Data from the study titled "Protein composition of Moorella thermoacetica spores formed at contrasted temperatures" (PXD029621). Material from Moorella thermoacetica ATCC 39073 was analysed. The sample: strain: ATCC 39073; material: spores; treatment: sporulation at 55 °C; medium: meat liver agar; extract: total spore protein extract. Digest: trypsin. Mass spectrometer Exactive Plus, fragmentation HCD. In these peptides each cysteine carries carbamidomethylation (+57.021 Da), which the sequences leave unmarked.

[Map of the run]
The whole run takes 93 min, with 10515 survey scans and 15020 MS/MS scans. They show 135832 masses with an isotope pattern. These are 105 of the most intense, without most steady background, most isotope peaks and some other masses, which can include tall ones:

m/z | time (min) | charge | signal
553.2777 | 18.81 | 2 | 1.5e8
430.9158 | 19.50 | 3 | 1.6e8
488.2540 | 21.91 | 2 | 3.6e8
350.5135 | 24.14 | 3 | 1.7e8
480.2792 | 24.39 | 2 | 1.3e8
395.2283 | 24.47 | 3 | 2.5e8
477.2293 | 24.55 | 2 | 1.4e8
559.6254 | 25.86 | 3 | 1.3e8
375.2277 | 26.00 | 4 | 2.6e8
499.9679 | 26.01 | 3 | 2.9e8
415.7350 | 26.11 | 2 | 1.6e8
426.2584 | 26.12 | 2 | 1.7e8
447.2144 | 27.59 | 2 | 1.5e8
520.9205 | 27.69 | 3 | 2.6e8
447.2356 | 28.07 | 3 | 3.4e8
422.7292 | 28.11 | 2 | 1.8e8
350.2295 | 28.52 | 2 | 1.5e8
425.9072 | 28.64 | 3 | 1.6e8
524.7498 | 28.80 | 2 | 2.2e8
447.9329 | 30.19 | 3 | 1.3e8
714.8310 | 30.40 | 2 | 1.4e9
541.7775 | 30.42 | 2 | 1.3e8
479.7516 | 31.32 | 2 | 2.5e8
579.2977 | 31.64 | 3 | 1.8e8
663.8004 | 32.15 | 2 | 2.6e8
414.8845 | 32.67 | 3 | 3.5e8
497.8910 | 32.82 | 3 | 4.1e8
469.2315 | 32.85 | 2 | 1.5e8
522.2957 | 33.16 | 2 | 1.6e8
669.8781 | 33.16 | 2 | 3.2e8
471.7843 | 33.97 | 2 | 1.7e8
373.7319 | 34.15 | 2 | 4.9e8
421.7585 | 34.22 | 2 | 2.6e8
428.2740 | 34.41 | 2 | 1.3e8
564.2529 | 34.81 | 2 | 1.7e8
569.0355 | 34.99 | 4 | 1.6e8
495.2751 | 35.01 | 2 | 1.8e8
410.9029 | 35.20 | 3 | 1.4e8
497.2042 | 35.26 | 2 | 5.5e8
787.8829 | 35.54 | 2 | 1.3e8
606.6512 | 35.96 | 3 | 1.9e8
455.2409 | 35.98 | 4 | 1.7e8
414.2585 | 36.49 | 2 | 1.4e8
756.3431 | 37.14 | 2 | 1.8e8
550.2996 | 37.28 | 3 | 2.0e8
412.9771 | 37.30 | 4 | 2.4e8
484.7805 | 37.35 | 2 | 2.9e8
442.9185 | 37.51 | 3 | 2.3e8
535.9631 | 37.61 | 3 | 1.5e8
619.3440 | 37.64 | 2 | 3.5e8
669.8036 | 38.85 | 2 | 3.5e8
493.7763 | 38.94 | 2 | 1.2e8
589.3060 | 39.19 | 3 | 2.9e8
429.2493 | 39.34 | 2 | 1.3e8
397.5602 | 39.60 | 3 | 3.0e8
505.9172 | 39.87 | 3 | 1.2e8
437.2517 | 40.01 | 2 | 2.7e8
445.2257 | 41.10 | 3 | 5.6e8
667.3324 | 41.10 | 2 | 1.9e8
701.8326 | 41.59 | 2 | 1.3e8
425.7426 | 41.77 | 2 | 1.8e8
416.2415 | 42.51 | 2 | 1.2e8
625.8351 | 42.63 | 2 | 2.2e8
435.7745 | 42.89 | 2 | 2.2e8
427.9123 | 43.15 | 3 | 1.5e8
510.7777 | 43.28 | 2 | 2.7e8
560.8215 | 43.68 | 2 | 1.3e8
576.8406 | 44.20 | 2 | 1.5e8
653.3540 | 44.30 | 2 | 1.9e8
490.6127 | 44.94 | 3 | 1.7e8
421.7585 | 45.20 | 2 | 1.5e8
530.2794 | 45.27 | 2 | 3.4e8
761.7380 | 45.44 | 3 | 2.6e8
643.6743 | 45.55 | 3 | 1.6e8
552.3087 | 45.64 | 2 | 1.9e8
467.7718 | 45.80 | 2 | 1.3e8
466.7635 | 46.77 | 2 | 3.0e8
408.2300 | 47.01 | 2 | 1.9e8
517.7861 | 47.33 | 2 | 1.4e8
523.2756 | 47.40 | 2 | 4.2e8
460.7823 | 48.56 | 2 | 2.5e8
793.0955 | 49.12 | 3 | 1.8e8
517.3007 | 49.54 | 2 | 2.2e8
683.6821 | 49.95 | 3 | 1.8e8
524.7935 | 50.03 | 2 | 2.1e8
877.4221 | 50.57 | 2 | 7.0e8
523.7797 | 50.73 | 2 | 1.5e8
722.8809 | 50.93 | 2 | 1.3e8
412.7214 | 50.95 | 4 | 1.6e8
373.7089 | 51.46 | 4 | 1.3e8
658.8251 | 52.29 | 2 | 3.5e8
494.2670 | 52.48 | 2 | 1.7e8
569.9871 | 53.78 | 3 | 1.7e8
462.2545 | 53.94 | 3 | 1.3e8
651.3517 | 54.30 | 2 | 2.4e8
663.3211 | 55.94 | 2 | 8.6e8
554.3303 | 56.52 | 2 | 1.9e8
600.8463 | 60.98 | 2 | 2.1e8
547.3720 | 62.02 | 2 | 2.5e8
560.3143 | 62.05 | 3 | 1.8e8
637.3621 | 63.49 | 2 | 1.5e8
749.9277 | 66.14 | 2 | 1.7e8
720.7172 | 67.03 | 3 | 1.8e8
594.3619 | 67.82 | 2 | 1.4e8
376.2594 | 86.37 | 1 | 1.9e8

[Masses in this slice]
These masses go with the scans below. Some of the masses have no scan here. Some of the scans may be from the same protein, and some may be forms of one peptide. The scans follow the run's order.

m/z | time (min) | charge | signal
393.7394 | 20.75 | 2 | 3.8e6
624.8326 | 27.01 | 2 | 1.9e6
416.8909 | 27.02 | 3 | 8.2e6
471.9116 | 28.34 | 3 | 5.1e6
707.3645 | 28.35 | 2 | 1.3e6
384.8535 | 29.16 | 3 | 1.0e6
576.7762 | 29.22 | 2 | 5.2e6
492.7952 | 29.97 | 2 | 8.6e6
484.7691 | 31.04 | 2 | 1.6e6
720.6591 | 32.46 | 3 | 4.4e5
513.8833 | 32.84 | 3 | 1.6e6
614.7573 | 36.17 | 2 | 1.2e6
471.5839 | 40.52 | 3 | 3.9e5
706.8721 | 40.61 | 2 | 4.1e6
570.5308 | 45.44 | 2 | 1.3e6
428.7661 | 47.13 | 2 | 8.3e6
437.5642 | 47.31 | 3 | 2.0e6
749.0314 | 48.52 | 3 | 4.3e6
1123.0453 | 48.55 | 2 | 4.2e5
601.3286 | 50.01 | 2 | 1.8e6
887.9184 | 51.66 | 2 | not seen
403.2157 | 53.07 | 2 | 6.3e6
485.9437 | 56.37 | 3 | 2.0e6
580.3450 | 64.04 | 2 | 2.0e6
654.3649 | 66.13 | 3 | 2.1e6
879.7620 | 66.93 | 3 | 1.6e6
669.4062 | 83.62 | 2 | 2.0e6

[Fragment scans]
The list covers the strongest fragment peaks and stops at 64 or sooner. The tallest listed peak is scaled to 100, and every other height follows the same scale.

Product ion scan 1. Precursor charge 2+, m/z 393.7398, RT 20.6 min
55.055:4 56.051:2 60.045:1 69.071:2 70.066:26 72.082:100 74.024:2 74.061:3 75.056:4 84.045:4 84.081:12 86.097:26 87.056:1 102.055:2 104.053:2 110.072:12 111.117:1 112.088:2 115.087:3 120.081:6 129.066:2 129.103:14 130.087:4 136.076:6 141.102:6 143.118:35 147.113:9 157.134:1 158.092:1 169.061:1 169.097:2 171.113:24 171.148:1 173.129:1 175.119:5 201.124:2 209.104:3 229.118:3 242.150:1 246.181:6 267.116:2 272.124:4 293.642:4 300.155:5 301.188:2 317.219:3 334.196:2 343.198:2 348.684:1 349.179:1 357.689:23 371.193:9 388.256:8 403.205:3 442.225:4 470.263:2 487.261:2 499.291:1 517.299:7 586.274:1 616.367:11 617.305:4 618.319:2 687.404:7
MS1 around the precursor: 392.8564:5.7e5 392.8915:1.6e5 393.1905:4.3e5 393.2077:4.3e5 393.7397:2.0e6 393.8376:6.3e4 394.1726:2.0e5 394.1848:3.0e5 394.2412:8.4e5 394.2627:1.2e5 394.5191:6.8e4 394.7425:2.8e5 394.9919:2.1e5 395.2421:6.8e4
Peak labels: y1 = 147.113, y2 = 246.181, y3 = 317.219, y4 = 388.256, y5 = 517.299, y6 = 616.367, y7 = 687.404, b2 = 171.113, b5 = 470.263, y1-H2O = 129.103, y1-NH3 = 130.087, y5-H2O = 499.291, a2 = 143.118, int(VE-CO) = 201.124, int(VE) = 229.118, int(AAV) = 242.150, int(EAA) = 272.124, int(AVE) = 300.155, int(AVEA) = 371.193, Imm-V = 72.082, Imm-E-H2O = 84.045, Imm-K-NH3 = 84.081, Imm-E = 102.055
Best match: VAVEAAVK, probability 0.99

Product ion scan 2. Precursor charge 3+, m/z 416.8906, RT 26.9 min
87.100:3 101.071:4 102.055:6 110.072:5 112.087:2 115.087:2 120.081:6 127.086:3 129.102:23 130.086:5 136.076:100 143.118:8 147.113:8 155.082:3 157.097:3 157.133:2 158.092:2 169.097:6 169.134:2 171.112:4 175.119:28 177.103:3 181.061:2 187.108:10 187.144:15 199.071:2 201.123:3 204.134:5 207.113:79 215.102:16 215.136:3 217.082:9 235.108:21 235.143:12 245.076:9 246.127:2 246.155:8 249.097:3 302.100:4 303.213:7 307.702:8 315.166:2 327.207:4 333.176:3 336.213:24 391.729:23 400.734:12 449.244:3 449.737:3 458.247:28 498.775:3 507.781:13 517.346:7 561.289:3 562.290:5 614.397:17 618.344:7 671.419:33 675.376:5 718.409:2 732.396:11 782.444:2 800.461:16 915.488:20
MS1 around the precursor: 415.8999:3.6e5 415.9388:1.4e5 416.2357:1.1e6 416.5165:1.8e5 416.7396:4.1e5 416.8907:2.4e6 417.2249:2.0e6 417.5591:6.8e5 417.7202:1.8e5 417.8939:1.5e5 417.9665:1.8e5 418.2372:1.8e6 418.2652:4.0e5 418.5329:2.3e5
Peak labels: y1 = 175.119, y2 = 303.213, y4 = 517.346, y5 = 614.397, y5^2+ = 307.702, y6 = 671.419, y6^2+ = 336.213, y7 = 800.461, y7^2+ = 400.734, y8 = 915.488, y8^2+ = 458.247, y9^2+ = 507.781, b2 = 235.108, y1-NH3 = 158.092, y6-H2O^2+ = 327.207, y7-H2O = 782.444, y7-H2O^2+ = 391.729, y8-H2O^2+ = 449.244, y8-NH3^2+ = 449.737, y9-H2O^2+ = 498.775, a2 = 207.113, int(GP-CO) = 127.086, int(GP) = 155.082, int(VD-CO) = 187.108, int(VD) = 215.102, int(DE-CO) = 217.082, int(DE) = 245.076, int(DEG) = 302.100, Imm-E = 102.055, Imm-R-NH3 = 112.087, Imm-Y = 136.076
Best match: AYVDEGPTLKR, probability 0.99

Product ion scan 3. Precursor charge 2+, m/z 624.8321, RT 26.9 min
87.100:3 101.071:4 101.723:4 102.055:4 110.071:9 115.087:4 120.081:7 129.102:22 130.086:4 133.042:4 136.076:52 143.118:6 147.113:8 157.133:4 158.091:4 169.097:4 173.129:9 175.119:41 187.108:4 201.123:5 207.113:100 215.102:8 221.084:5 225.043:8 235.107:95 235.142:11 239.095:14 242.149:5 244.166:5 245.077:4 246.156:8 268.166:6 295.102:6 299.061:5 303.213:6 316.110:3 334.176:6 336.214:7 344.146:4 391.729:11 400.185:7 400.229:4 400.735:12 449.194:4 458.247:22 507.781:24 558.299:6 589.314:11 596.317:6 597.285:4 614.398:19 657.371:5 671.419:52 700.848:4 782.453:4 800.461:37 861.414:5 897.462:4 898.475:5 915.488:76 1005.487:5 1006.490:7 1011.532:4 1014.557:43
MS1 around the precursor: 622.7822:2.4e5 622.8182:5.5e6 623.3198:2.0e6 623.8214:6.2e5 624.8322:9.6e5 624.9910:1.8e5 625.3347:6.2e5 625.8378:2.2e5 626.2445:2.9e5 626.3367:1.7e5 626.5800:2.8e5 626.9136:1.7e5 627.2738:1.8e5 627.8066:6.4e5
Same neutral mass as scan 2, at another charge and at about the same time. Shared peaks include that scan's y5, y6, y6^2+, y7, y7^2+, y8, y8^2+ and y9^2+.
Peak labels: y1 = 175.119, y2 = 303.213, y5 = 614.398, y6 = 671.419, y6^2+ = 336.214, y7 = 800.461, y7^2+ = 400.735, y8 = 915.488, y8^2+ = 458.247, y9 = 1014.557, y9^2+ = 507.781, y10^2+ = 589.314, b2 = 235.107, b3 = 334.176, y1-NH3 = 158.091, y7-H2O = 782.453, y7-H2O^2+ = 391.729, a2 = 207.113, int(VD-CO) = 187.108, int(VD) = 215.102, int(DE) = 245.077, int(VDE) = 344.146, Imm-E = 102.055, Imm-Y = 136.076
Best match: AYVDEGPTLKR, probability 0.99

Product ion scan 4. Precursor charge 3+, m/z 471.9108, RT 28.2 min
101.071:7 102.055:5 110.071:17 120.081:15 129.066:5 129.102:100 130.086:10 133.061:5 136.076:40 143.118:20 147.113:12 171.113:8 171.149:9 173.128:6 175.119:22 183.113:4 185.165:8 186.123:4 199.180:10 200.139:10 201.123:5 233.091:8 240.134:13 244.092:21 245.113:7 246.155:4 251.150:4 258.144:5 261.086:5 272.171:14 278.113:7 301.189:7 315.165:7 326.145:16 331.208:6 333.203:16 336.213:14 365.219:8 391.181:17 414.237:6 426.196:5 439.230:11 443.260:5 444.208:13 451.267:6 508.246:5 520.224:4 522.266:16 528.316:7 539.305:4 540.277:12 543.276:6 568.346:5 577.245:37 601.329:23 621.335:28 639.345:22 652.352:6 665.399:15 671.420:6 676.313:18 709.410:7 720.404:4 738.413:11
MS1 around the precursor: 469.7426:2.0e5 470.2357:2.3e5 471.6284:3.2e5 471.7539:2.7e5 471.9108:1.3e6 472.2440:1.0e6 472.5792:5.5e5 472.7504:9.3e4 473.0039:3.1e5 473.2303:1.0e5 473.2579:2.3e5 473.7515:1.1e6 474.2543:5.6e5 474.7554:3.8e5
Peak labels: y3 = 391.181, y4 = 520.224, y5 = 577.245, y6 = 676.313, b3 = 326.145, b4 = 439.230, b5 = 540.277, b6 = 639.345, b7 = 738.413, b5-H2O = 522.266, b6-H2O = 621.335, b7-H2O = 720.404, int(GEK) = 315.165, int(VGEK) = 414.237, int(GEKE) = 444.208, int(HITV) = 451.267, Imm-E = 102.055, Imm-H = 110.071
Best match: TSHITVVVGEKED, probability 0.99

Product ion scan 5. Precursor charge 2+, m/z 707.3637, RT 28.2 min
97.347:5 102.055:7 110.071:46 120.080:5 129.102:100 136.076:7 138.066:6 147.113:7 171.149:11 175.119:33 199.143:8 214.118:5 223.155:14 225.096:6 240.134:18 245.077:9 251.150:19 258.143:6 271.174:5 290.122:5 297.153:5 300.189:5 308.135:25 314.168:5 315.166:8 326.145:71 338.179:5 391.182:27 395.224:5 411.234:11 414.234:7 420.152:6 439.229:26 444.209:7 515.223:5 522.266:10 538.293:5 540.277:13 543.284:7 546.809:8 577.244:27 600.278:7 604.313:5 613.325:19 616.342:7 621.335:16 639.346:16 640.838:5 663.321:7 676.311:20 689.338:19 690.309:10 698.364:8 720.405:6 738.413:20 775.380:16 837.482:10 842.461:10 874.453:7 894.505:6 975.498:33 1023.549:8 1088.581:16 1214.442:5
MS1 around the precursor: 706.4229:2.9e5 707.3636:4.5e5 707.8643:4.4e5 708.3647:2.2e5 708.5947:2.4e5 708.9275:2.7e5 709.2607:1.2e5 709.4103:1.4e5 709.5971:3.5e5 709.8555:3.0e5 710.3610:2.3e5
The same neutral mass as scan 4, in a different charge state and at about the same time. The peaks in common include scan 4's b3, b4, b5, b6, b7, y3, y5 and y6.
Peak labels: y3 = 391.182, y5 = 577.244, y6 = 676.311, y7 = 775.380, y8 = 874.453, y9 = 975.498, y10 = 1088.581, y11^2+ = 613.325, b3 = 326.145, b4 = 439.229, b5 = 540.277, b6 = 639.346, b7 = 738.413, b8 = 837.482, b9 = 894.505, b10 = 1023.549, y2-H2O = 245.077, y11-H2O^2+ = 604.313, b3-H2O = 308.135, b5-H2O = 522.266, b6-H2O = 621.335, b7-H2O = 720.405, a4 = 411.234, precursor-H2O^2+ = 698.364, int(VV-CO) = 171.149, int(VV) = 199.143, int(HI-CO) = 223.155, int(SH) = 225.096, int(EK-H2O) = 240.134, int(HI) = 251.150, int(EK) = 258.143, int(GEK-H2O) = 297.153, int(TVV) = 300.189, int(GEK) = 315.166, int(SHI) = 338.179, int(VGEK) = 414.234, int(GEKE) = 444.209, Imm-E = 102.055, Imm-H = 110.071
Best match: TSHITVVVGEKED, probability 0.99

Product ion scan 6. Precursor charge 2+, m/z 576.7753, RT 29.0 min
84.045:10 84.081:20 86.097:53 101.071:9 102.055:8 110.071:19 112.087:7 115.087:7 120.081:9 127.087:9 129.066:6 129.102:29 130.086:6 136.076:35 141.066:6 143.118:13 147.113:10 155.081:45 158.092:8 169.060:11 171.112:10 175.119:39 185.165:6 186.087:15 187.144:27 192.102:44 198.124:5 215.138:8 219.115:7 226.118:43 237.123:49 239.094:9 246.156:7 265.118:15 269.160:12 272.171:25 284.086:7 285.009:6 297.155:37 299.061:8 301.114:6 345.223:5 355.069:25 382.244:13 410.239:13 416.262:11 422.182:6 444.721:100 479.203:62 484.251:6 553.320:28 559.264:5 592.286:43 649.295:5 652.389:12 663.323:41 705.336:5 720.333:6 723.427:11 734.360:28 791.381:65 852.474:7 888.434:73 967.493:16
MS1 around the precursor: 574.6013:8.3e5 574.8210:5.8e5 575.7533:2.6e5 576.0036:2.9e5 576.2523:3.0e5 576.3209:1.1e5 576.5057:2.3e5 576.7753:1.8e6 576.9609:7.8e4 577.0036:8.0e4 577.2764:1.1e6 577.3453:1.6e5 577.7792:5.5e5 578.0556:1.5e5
Peak labels: y1 = 175.119, y3 = 422.182, y4 = 479.203, y5 = 592.286, y6 = 663.323, y7 = 734.360, y8 = 791.381, y9 = 888.434, y9^2+ = 444.721, b2 = 265.118, y1-NH3 = 158.092, a2 = 237.123, int(GA-CO) = 101.071, int(PG-CO) = 127.087, int(GA) = 129.066, int(LG-CO) = 143.118, int(PG) = 155.081, int(LG) = 171.112, int(PGA) = 226.118, int(PGAA) = 297.155, int(PGAAL) = 410.239, Imm-L/I = 86.097, Imm-R-NH3 = 112.087, Imm-Y = 136.076
Best match: YTPGAALGSCR, probability 0.99

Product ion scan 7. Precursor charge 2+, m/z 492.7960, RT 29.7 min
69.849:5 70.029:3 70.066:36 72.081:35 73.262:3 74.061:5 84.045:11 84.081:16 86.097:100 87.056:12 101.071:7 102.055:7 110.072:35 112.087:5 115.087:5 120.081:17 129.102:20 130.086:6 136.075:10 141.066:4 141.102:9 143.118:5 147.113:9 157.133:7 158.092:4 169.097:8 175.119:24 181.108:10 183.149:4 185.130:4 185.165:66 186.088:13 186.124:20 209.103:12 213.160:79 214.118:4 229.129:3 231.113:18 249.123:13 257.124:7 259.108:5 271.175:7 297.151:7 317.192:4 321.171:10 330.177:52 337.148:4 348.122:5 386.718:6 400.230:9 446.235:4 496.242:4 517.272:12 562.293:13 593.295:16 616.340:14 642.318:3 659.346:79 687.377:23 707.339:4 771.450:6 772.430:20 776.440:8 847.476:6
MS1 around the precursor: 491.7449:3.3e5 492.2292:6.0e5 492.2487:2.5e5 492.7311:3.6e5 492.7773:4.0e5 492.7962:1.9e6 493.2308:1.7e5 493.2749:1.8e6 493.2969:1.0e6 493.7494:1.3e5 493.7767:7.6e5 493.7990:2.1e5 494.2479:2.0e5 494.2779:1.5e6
Peak labels: y1 = 175.119, y5 = 562.293, y6 = 659.346, y6^2+ = 330.177, y7 = 772.430, y7^2+ = 386.718, b2 = 213.160, y1-NH3 = 158.092, y6-NH3 = 642.318, y6-H2O^2+ = 321.171, a2 = 185.165, int(PA-CO) = 141.102, int(PA) = 169.097, Imm-P = 70.066, Imm-V = 72.081, Imm-T = 74.061, Imm-Q-NH3 = 84.045, Imm-L/I = 86.097, Imm-Q = 101.071, Imm-R-NH3 = 112.087
Best match: VILPATSQR, probability 0.99

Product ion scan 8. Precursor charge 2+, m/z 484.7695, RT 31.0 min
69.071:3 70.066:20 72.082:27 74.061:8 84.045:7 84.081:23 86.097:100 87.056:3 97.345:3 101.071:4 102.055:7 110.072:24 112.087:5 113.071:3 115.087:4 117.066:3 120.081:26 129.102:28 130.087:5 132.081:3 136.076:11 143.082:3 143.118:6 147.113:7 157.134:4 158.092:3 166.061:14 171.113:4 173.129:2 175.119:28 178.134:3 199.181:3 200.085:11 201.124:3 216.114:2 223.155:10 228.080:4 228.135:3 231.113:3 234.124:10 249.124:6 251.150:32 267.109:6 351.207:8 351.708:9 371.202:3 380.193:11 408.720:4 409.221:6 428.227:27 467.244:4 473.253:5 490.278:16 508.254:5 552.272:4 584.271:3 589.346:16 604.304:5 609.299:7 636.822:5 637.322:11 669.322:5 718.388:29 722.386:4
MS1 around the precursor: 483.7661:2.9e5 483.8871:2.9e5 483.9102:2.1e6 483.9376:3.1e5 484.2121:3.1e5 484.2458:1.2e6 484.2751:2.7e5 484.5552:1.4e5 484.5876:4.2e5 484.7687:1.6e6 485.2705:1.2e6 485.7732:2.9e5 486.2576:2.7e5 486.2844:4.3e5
Peak labels: y1 = 175.119, y4 = 490.278, y5 = 589.346, y6 = 718.388, y7^2+ = 428.227, b2 = 251.150, b3 = 380.193, y1-NH3 = 158.092, y4-NH3 = 473.253, a2 = 223.155, int(HE) = 267.109, Imm-P = 70.066, Imm-V = 72.082, Imm-E-H2O = 84.045, Imm-L/I = 86.097, Imm-E = 102.055, Imm-H = 110.072, Imm-R-NH3 = 112.087, Imm-F = 120.081
Best match: LHEVPFAR, probability 0.99

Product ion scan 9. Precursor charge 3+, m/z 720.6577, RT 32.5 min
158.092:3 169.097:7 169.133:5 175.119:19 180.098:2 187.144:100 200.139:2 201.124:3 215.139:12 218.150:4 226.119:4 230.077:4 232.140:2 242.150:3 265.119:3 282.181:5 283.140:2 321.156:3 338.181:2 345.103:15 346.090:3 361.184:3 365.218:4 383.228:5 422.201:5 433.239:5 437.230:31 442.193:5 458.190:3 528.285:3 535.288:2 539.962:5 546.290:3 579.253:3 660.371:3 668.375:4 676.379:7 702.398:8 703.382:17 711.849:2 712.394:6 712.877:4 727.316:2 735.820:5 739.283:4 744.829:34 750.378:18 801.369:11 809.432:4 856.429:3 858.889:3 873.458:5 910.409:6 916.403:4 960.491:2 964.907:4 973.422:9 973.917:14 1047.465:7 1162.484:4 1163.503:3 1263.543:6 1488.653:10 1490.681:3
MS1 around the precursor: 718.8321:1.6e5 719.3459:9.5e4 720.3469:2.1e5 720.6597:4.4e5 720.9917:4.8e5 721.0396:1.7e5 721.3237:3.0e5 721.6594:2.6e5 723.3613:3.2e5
Peak labels: y2 = 218.150, y5 = 433.239, y8 = 750.378, y9 = 910.409, y10 = 1047.465, y11 = 1162.484, y12 = 1263.543, y14 = 1488.653, y14^2+ = 744.829, y15^2+ = 801.369, y16^2+ = 858.889, y18^2+ = 973.422, b2 = 215.139, y2-H2O = 200.139, y2-NH3 = 201.124, y4-NH3^2+ = 180.098, y14-H2O^2+ = 735.820, y18-NH3^2+ = 964.907, a2 = 187.144, int(PQ) = 226.119, int(DN) = 230.077, int(DND) = 345.103, int(PQTD) = 442.193, int(IDND) = 458.190, int(PQTDH) = 579.253, int(PQTDHC) = 739.283, y18^2+ isotope = 973.917
Best match: TIDNDLPQTDHCPGYGSAAK, probability 0.99

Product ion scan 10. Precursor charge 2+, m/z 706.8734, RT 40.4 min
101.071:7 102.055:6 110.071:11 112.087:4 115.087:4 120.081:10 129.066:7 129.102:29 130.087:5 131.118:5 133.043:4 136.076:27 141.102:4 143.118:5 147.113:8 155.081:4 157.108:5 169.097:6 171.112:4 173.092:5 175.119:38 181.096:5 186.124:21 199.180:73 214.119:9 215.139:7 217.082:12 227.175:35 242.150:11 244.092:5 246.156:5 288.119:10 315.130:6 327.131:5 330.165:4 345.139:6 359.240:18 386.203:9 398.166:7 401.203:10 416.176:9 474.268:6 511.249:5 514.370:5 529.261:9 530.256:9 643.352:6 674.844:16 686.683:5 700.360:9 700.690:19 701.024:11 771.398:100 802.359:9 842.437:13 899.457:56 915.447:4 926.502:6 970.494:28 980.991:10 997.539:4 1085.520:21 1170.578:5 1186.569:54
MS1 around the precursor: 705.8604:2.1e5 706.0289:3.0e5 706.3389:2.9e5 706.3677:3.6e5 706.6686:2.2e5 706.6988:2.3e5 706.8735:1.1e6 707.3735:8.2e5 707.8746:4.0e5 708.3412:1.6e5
Peak labels: y1 = 175.119, y2 = 246.156, y3 = 359.240, y4 = 474.268, y7 = 771.398, y7^2+ = 386.203, y8 = 842.437, y9 = 899.457, y10 = 970.494, y11 = 1085.520, y12 = 1186.569, b2 = 227.175, y1-H2O = 157.108, a2 = 199.180, int(AG-CO) = 101.071, int(AG) = 129.066, int(AP-CO) = 141.102, int(AP) = 169.097, int(IT) = 215.139, int(TD) = 217.082, int(DAG) = 244.092, int(TDA) = 288.119, int(DAGA) = 315.130, int(ITD) = 330.165, int(TDAG) = 345.139, int(ITDA) = 401.203, Imm-E = 102.055, Imm-R-NH3 = 112.087
Best match: IITDAGAPAEDLAR, probability 0.99

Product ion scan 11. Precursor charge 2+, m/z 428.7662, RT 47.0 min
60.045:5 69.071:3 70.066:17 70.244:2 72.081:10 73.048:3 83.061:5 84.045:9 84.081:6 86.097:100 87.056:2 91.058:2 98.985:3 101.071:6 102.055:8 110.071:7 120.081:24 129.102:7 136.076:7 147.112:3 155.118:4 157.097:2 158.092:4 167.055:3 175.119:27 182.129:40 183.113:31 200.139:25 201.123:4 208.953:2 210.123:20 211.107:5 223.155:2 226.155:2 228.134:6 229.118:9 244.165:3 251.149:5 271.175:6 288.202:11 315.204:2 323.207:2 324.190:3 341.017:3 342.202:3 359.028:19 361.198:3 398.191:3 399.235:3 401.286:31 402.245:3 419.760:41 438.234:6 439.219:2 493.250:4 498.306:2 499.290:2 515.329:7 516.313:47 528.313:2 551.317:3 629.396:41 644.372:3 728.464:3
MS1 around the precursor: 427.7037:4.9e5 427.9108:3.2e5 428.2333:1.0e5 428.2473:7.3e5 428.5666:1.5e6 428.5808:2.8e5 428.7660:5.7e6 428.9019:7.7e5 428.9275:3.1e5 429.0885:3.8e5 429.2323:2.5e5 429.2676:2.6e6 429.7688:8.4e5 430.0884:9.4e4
Peak labels: y1 = 175.119, y2 = 288.202, y3 = 401.286, y4 = 516.313, y5 = 629.396, y5^2+ = 315.204, y6 = 728.464, b2 = 228.134, y1-NH3 = 158.092, y2-NH3 = 271.175, y4-H2O = 498.306, y4-NH3 = 499.290, b2-H2O = 210.123, b2-NH3 = 211.107, b3-H2O = 323.207, b3-NH3 = 324.190, b4-H2O = 438.234, b4-NH3 = 439.219, b5-H2O = 551.317, a1 = 101.071, a2 = 200.139, precursor-H2O^2+ = 419.760, int(ID-CO) = 201.123, int(ID) = 229.118, int(IDL) = 342.202, Imm-V = 72.081, Imm-Q-NH3 = 84.045, Imm-L/I = 86.097
Best match: QVIDLIR, probability 0.99
Looks chimeric with: HLQNFELNLR (3+), giving b2 = 251.149, y3 = 402.245, b4 = 493.250, y4 = 515.329, y5 = 644.372

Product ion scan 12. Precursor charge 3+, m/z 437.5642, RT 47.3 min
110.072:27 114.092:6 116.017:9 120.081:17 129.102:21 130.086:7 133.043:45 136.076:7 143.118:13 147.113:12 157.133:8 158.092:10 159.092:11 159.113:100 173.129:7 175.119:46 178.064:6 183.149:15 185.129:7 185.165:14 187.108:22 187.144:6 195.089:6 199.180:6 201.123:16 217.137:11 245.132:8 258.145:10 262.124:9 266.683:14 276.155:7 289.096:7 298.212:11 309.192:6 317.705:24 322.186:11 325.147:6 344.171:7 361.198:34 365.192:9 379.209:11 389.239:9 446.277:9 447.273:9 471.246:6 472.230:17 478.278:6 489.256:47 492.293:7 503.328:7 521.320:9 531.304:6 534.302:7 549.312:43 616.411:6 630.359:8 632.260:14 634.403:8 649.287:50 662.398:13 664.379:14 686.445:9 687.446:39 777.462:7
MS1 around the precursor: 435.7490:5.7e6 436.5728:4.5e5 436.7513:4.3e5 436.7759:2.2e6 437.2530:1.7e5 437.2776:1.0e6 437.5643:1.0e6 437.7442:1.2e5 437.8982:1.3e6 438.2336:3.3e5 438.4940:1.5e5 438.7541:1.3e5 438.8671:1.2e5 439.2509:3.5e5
Peak labels: y1 = 175.119, y2 = 361.198, y3 = 489.256, y3^2+ = 245.132, y4 = 649.287, y4^2+ = 325.147, b2 = 185.129, b3 = 322.186, b4 = 379.209, b5 = 492.293, b6 = 549.312, b7 = 662.398, y1-NH3 = 158.092, y2-NH3 = 344.171, y3-H2O = 471.246, y3-NH3 = 472.230, y4-NH3 = 632.260, b6-H2O = 531.304, a2 = 157.133, a6 = 521.320, a7 = 634.403, int(HGLG) = 365.192, Imm-H = 110.072, Imm-C(cam) = 133.043, Imm-W = 159.092
Best match: ALHGLGLCQWR, probability 0.99

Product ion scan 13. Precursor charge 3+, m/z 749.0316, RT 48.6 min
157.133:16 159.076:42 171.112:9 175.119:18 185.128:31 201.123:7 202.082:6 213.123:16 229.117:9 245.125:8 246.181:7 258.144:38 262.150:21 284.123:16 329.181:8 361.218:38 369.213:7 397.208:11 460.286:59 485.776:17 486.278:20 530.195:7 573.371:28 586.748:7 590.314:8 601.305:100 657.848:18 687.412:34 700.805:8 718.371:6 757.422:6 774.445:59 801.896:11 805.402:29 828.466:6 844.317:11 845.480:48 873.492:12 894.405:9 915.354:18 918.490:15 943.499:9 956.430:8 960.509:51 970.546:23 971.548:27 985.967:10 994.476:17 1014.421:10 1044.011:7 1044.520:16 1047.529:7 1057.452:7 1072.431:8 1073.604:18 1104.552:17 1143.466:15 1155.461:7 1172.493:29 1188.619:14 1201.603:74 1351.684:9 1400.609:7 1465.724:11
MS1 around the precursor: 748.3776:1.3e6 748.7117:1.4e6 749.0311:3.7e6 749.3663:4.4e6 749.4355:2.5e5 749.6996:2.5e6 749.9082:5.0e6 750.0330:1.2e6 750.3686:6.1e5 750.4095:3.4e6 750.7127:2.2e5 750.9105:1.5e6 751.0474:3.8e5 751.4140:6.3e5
Peak labels: y1 = 175.119, y2 = 262.150, y3 = 361.218, y4 = 460.286, y5 = 573.371, y6 = 687.412, y7 = 774.445, y8 = 845.480, y9 = 960.509, y11 = 1188.619, y12 = 1351.684, y13 = 1465.724, y14^2+ = 801.896, y18^2+ = 994.476, y19^2+ = 1044.011, b2 = 159.076, b3 = 258.144, b4 = 329.181, b9 = 894.405, b11 = 1172.493, b11^2+ = 586.748, b13 = 1400.609, b13^2+ = 700.805, y2-NH3 = 245.125, y7-NH3 = 757.422, y18-NH3^2+ = 985.967, b11-NH3 = 1155.461, int(AV) = 171.112, int(DL-CO) = 201.123, int(SN) = 202.082, int(DL) = 229.117, int(HNYD) = 530.195, y19^2+ isotope = 1044.520
Best match: SAVANAEHNYDLDASNLVVSR, probability 0.99
Looks chimeric with: ALLPGEISQASGEVK (2+), giving b2 = 185.128, y2 = 246.181, y6 = 590.314, y7 = 718.371, y8 = 805.402, y9 = 918.490, y10 = 1047.529, y11 = 1104.552, y12 = 1201.603

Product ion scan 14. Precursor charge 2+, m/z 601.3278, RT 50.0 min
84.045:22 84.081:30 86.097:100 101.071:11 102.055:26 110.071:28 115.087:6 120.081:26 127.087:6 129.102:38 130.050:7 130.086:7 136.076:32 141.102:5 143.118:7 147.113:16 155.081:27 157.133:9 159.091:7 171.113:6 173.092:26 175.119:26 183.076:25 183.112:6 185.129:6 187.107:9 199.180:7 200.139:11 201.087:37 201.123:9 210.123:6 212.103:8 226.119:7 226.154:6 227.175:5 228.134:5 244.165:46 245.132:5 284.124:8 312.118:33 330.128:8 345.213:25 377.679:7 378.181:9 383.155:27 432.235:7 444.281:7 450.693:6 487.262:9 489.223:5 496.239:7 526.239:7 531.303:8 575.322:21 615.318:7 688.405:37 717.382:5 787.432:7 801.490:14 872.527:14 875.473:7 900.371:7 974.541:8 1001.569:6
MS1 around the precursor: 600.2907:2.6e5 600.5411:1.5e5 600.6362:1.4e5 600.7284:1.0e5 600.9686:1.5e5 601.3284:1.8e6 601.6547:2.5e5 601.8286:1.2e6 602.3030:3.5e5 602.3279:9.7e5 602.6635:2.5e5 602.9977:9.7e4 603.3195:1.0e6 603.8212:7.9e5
Peak labels: y1 = 147.113, y2 = 244.165, y3 = 345.213, y4 = 444.281, y5 = 575.322, y6 = 688.405, y7 = 801.490, y8 = 872.527, y9 = 1001.569, b2 = 201.087, b3 = 330.128, y1-H2O = 129.102, y1-NH3 = 130.086, y2-H2O = 226.154, b2-H2O = 183.076, b3-H2O = 312.118, b4-H2O = 383.155, b5-H2O = 496.239, a1 = 102.055, a2 = 173.092, int(AI-CO) = 157.133, int(VT-H2O) = 183.112, int(AI) = 185.129, int(IL-CO) = 199.180, int(VT) = 201.123, int(IL) = 227.175, int(LM) = 245.132, Imm-E-H2O = 84.045, Imm-K-NH3 = 84.081, Imm-L/I = 86.097
Best match: EAEAILMVTPK, probability 0.99

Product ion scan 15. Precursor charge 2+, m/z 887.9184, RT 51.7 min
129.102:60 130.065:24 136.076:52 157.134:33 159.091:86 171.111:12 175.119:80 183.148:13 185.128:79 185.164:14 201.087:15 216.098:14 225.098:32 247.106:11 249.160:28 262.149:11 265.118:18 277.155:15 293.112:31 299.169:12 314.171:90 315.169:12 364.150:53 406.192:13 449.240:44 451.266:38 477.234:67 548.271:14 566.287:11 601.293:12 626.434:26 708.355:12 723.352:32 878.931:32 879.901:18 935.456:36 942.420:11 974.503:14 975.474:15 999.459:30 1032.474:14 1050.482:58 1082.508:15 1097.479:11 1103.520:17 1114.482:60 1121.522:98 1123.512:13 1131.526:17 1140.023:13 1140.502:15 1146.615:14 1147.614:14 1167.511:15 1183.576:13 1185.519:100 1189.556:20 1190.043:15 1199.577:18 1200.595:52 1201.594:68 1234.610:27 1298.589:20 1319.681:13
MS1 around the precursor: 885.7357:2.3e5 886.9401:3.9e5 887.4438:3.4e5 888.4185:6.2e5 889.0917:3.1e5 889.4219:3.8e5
Peak labels: y1 = 175.119, y3 = 451.266, y4 = 566.287, y9 = 999.459, y10 = 1114.482, y11 = 1185.519, y12 = 1298.589, b2 = 185.128, b3 = 314.171, b4 = 477.234, y9-CH4SO = 935.456, y10-CH4SO = 1050.482, y11-CH4SO = 1121.522, y11-H2O = 1167.511, y12-CH4SO = 1234.610, a2 = 157.134, a4 = 449.240, int(AEY) = 364.150, Imm-Y = 136.076
Best match: IAEYIADGSM[+15.9949]AADYIR, probability 0.99

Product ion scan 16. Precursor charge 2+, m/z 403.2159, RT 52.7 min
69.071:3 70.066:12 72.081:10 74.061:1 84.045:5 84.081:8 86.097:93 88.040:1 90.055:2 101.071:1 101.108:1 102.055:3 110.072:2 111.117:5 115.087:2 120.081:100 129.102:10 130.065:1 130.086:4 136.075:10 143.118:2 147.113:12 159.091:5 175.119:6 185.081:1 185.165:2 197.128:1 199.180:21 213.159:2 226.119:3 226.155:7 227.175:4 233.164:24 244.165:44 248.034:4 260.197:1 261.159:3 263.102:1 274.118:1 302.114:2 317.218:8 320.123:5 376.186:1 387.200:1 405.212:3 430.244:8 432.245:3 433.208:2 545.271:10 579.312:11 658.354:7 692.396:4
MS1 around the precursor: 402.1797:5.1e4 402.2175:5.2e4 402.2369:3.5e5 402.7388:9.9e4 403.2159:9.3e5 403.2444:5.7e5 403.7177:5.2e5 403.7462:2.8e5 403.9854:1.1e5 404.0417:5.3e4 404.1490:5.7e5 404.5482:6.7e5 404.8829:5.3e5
Peak labels: no assignments
Best match: not identified

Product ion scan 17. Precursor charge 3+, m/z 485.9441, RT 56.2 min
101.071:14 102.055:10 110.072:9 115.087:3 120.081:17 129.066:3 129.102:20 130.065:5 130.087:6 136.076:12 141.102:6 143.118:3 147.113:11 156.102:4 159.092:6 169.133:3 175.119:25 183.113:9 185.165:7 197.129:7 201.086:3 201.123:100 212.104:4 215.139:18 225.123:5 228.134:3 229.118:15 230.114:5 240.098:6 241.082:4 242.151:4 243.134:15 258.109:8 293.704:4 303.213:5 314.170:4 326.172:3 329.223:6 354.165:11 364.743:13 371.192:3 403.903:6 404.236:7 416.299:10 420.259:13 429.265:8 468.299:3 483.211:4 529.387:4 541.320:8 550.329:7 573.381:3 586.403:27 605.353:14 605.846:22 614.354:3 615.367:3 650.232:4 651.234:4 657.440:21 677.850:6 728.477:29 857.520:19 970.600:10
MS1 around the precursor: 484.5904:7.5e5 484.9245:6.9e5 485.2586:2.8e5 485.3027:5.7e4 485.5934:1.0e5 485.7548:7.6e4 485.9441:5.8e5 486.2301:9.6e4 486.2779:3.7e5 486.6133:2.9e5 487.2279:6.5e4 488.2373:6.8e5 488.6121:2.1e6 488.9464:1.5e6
Peak labels: y1 = 175.119, y2 = 303.213, y3 = 416.299, y4 = 529.387, y5 = 586.403, y5^2+ = 293.704, y6 = 657.440, y6^2+ = 329.223, y7 = 728.477, y7^2+ = 364.743, y8 = 857.520, y8^2+ = 429.265, y9 = 970.600, y10^2+ = 550.329, y11^2+ = 614.354, b2 = 229.118, y8-H2O^2+ = 420.259, y10-H2O^2+ = 541.320, y11-H2O^2+ = 605.353, y11-NH3^2+ = 605.846, a2 = 201.123, int(AG) = 129.066, int(EA) = 201.086, int(EL-CO) = 215.139, int(EL-H2O) = 225.123, int(QE-CO) = 230.114, int(QE-H2O) = 240.098, int(LQ) = 242.151, int(EL) = 243.134, int(QE) = 258.109, int(LEA) = 314.170, int(LQE) = 371.192, Imm-Q = 101.071, Imm-E = 102.055
Best match: DLQELEAAGLLKR, probability 0.99

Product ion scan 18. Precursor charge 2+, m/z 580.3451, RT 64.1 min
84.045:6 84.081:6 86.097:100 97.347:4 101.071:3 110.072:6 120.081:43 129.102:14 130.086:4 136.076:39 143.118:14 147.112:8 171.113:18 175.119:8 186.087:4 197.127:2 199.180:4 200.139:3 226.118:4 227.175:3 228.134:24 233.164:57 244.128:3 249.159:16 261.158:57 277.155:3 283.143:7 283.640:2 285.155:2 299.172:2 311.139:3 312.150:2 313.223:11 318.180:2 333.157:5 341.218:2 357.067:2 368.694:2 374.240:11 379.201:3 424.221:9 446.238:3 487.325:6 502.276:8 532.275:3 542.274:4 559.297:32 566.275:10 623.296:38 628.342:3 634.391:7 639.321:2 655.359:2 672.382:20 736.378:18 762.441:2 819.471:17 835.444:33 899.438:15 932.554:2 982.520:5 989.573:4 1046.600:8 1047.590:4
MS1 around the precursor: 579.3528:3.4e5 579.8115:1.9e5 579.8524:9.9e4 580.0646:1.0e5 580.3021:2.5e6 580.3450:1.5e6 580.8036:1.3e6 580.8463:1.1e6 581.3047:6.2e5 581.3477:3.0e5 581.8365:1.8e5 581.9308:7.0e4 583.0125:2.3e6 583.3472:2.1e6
Peak labels: y1 = 147.112, y2 = 261.158, y3 = 374.240, y4 = 487.325, y5 = 634.391, y7 = 819.471, y8 = 932.554, y9 = 989.573, y10 = 1046.600, b2 = 171.113, b3 = 228.134, b4 = 341.218, y1-H2O = 129.102, y1-NH3 = 130.086, y2-NH3 = 244.128, b7-H2O = 655.359, a2 = 143.118, a3 = 200.139, a4 = 313.223, int(GQ) = 186.087, int(LL-CO) = 199.180, int(LL) = 227.175, int(GGLG) = 285.155, int(LGQ) = 299.172, int(GQF) = 333.157, int(LGQF) = 446.238, Imm-Q-NH3 = 84.045, Imm-K-NH3 = 84.081, Imm-L/I = 86.097, Imm-Q = 101.071, Imm-F = 120.081
Best match: LGGLGQFLLNK, probability 0.99
Looks chimeric with: LFYLGPM[+15.9949]FR (2+), giving y1 = 175.119, b3 = 424.221, y4 = 566.275, y5 = 623.296, y6 = 736.378, y7 = 899.438

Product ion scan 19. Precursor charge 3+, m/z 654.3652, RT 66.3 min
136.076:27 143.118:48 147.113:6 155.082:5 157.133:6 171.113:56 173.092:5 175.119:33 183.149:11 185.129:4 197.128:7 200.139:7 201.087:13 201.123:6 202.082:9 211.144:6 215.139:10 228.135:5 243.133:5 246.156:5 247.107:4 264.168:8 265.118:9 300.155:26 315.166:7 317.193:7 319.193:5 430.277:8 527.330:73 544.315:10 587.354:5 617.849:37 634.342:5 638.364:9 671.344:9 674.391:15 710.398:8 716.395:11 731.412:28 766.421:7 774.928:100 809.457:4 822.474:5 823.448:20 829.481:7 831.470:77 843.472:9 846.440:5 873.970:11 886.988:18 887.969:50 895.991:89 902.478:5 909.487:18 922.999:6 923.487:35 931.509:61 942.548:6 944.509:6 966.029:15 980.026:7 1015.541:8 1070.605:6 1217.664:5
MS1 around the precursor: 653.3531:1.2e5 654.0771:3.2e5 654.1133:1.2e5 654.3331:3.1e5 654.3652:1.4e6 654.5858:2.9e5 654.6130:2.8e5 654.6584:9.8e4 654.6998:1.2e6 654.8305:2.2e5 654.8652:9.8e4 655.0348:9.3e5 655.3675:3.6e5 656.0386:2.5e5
Peak labels: y1 = 175.119, y9^2+ = 544.315, y10^2+ = 617.849, y11^2+ = 674.391, y12^2+ = 731.412, y13^2+ = 774.928, y14^2+ = 831.470, y15^2+ = 895.991, y16^2+ = 931.509, b2 = 171.113, b3 = 300.155, y7-NH3 = 843.472, y10-NH3 = 1217.664, y13-NH3^2+ = 766.421, y15-H2O^2+ = 886.988, y16-NH3^2+ = 922.999, a2 = 143.118, int(AE-CO) = 173.092, int(TI-H2O) = 197.128, int(NL-CO) = 200.139, int(AE) = 201.087, int(LS) = 201.123, int(SN) = 202.082, int(TI) = 215.139, int(NL) = 228.135, int(EL) = 243.133, int(LSN) = 315.166
Best match: VAELSNLFQVSEVTIRR, probability 0.99

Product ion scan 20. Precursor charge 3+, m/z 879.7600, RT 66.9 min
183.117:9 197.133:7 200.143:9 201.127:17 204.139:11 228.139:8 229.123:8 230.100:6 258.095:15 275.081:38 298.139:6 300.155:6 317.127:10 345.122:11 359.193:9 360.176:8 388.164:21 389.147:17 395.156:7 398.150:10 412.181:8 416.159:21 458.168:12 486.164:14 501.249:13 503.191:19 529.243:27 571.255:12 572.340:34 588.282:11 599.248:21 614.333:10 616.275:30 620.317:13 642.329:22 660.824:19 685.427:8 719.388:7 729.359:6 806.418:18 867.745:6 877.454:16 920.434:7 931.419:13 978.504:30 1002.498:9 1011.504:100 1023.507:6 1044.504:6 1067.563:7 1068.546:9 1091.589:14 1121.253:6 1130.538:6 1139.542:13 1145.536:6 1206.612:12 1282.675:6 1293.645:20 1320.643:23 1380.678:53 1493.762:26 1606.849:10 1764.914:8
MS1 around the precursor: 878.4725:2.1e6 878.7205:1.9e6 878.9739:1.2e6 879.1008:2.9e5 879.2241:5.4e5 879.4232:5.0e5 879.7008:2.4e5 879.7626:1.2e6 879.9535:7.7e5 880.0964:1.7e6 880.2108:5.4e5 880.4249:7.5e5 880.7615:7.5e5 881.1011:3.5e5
Peak labels: no assignments
Best match: unidentified

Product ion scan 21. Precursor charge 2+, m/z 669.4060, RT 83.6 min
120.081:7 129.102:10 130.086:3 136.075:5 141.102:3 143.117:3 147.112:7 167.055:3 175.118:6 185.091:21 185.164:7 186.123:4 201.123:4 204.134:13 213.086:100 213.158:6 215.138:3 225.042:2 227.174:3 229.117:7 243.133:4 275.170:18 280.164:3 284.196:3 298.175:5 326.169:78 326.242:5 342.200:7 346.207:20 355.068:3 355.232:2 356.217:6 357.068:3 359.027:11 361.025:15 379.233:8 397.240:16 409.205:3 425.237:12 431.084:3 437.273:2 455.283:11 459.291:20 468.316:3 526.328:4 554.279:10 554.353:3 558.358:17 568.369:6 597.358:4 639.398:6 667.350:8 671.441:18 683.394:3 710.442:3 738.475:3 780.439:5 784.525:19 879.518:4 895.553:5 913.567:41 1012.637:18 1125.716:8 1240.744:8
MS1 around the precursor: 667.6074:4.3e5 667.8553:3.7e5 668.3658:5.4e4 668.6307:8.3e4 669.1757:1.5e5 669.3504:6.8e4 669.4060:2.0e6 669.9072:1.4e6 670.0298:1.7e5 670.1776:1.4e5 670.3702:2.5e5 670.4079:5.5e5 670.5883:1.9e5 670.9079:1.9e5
Peak labels: y1 = 147.112, y2 = 204.134, y3 = 275.170, y4 = 346.207, y5 = 459.291, y6 = 558.358, y7 = 671.441, y8 = 784.525, y9 = 913.567, y10 = 1012.637, y11 = 1125.716, y12 = 1240.744, b2 = 213.086, b3 = 326.169, b4 = 425.237, b5 = 554.279, b7 = 780.439, b8 = 879.518, y1-H2O = 129.102, y1-NH3 = 130.086, y2-H2O = 186.123, y9-H2O = 895.553, y11-H2O^2+ = 554.353, a2 = 185.091, a3 = 298.175, a4 = 397.240, int(LV-CO) = 185.164, int(DL-CO) = 201.123, int(LV) = 213.158, int(EL-CO) = 215.138, int(LI) = 227.174, int(DL) = 229.117, int(EL) = 243.133, int(VLA) = 284.196, int(LIV) = 326.242, int(LVE) = 342.200, int(VLAA) = 355.232, int(ELI) = 356.217, int(LVEL) = 455.283
Best match: PDLVELIVLAAGK, probability 0.99

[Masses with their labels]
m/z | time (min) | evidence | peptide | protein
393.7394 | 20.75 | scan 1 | VAVEAAVK | pfp
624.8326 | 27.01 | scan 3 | AYVDEGPTLKR | rplV
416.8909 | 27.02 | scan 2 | AYVDEGPTLKR | rplV
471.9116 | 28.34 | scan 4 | TSHITVVVGEKED | rplV
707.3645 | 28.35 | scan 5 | TSHITVVVGEKED | rplV
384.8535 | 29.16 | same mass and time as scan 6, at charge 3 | YTPGAALGSCR | pfp
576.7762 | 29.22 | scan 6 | YTPGAALGSCR | pfp
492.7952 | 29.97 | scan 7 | VILPATSQR | pfp
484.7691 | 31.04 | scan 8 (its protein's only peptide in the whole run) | LHEVPFAR | Thiamine-binding protein domain-containing protein (Q2RFL0) (rests on one peptide)
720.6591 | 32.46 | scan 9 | TIDNDLPQTDHCPGYGSAAK | pfp
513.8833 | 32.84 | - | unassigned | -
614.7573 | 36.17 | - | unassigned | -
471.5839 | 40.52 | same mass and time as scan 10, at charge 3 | IITDAGAPAEDLAR | Transcriptional regulator, DeoR family (Q2RMI8)
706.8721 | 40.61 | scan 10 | IITDAGAPAEDLAR | Transcriptional regulator, DeoR family (Q2RMI8)
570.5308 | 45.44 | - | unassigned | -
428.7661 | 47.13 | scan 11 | QVIDLIR | rplV
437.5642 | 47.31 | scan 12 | ALHGLGLCQWR | Uncharacterized protein (Q2RKP0)
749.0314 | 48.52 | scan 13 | SAVANAEHNYDLDASNLVVSR | rplV
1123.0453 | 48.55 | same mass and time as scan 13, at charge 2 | SAVANAEHNYDLDASNLVVSR | rplV
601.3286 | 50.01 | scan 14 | EAEAILMVTPK | rplV
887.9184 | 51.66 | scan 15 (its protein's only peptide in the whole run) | IAEYIADGSM[+15.9949]AADYIR | NADH-dependent phenylglyoxylate dehydrogenase subunit alpha (A0AAC9HJC1) (rests on one peptide)
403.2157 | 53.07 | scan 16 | unassigned | -
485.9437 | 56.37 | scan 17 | DLQELEAAGLLKR | Transcriptional regulator, DeoR family (Q2RMI8)
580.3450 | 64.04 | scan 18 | LGGLGQFLLNK | pfp
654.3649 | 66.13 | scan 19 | VAELSNLFQVSEVTIRR | Transcriptional regulator, DeoR family (Q2RMI8)
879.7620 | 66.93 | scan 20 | unassigned | -
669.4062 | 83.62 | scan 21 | PDLVELIVLAAGK | Uncharacterized protein (Q2RKP0)

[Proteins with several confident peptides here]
- Scans 1, 6, 7, 9 and 18: 5 peptides of Pyrophosphate--fructose 6-phosphate 1-phosphotransferase (pfp, Q2RJ41). These scans cover residues 69-79, 137-156, 266-276, 287-295 and 315-322 of its 409 residues.
- Scans 2, 3, 4, 5, 11, 13 and 14: 5 peptides of Large ribosomal subunit protein uL22 (rplV, Q2RFQ2). These scans cover residues 19-25, 31-41, 53-84 and 100-112 of its 112 residues.
- Scans 10, 17 and 19: 3 peptides of Transcriptional regulator, DeoR family (Moth_0011, Q2RMI8). These scans cover residues 22-51 and 231-244 of its 258 residues.
- Scans 12 and 21: 2 peptides of Uncharacterized protein (Moth_0674, Q2RKP0). These scans cover residues 4-16 and 235-245 of its 294 residues.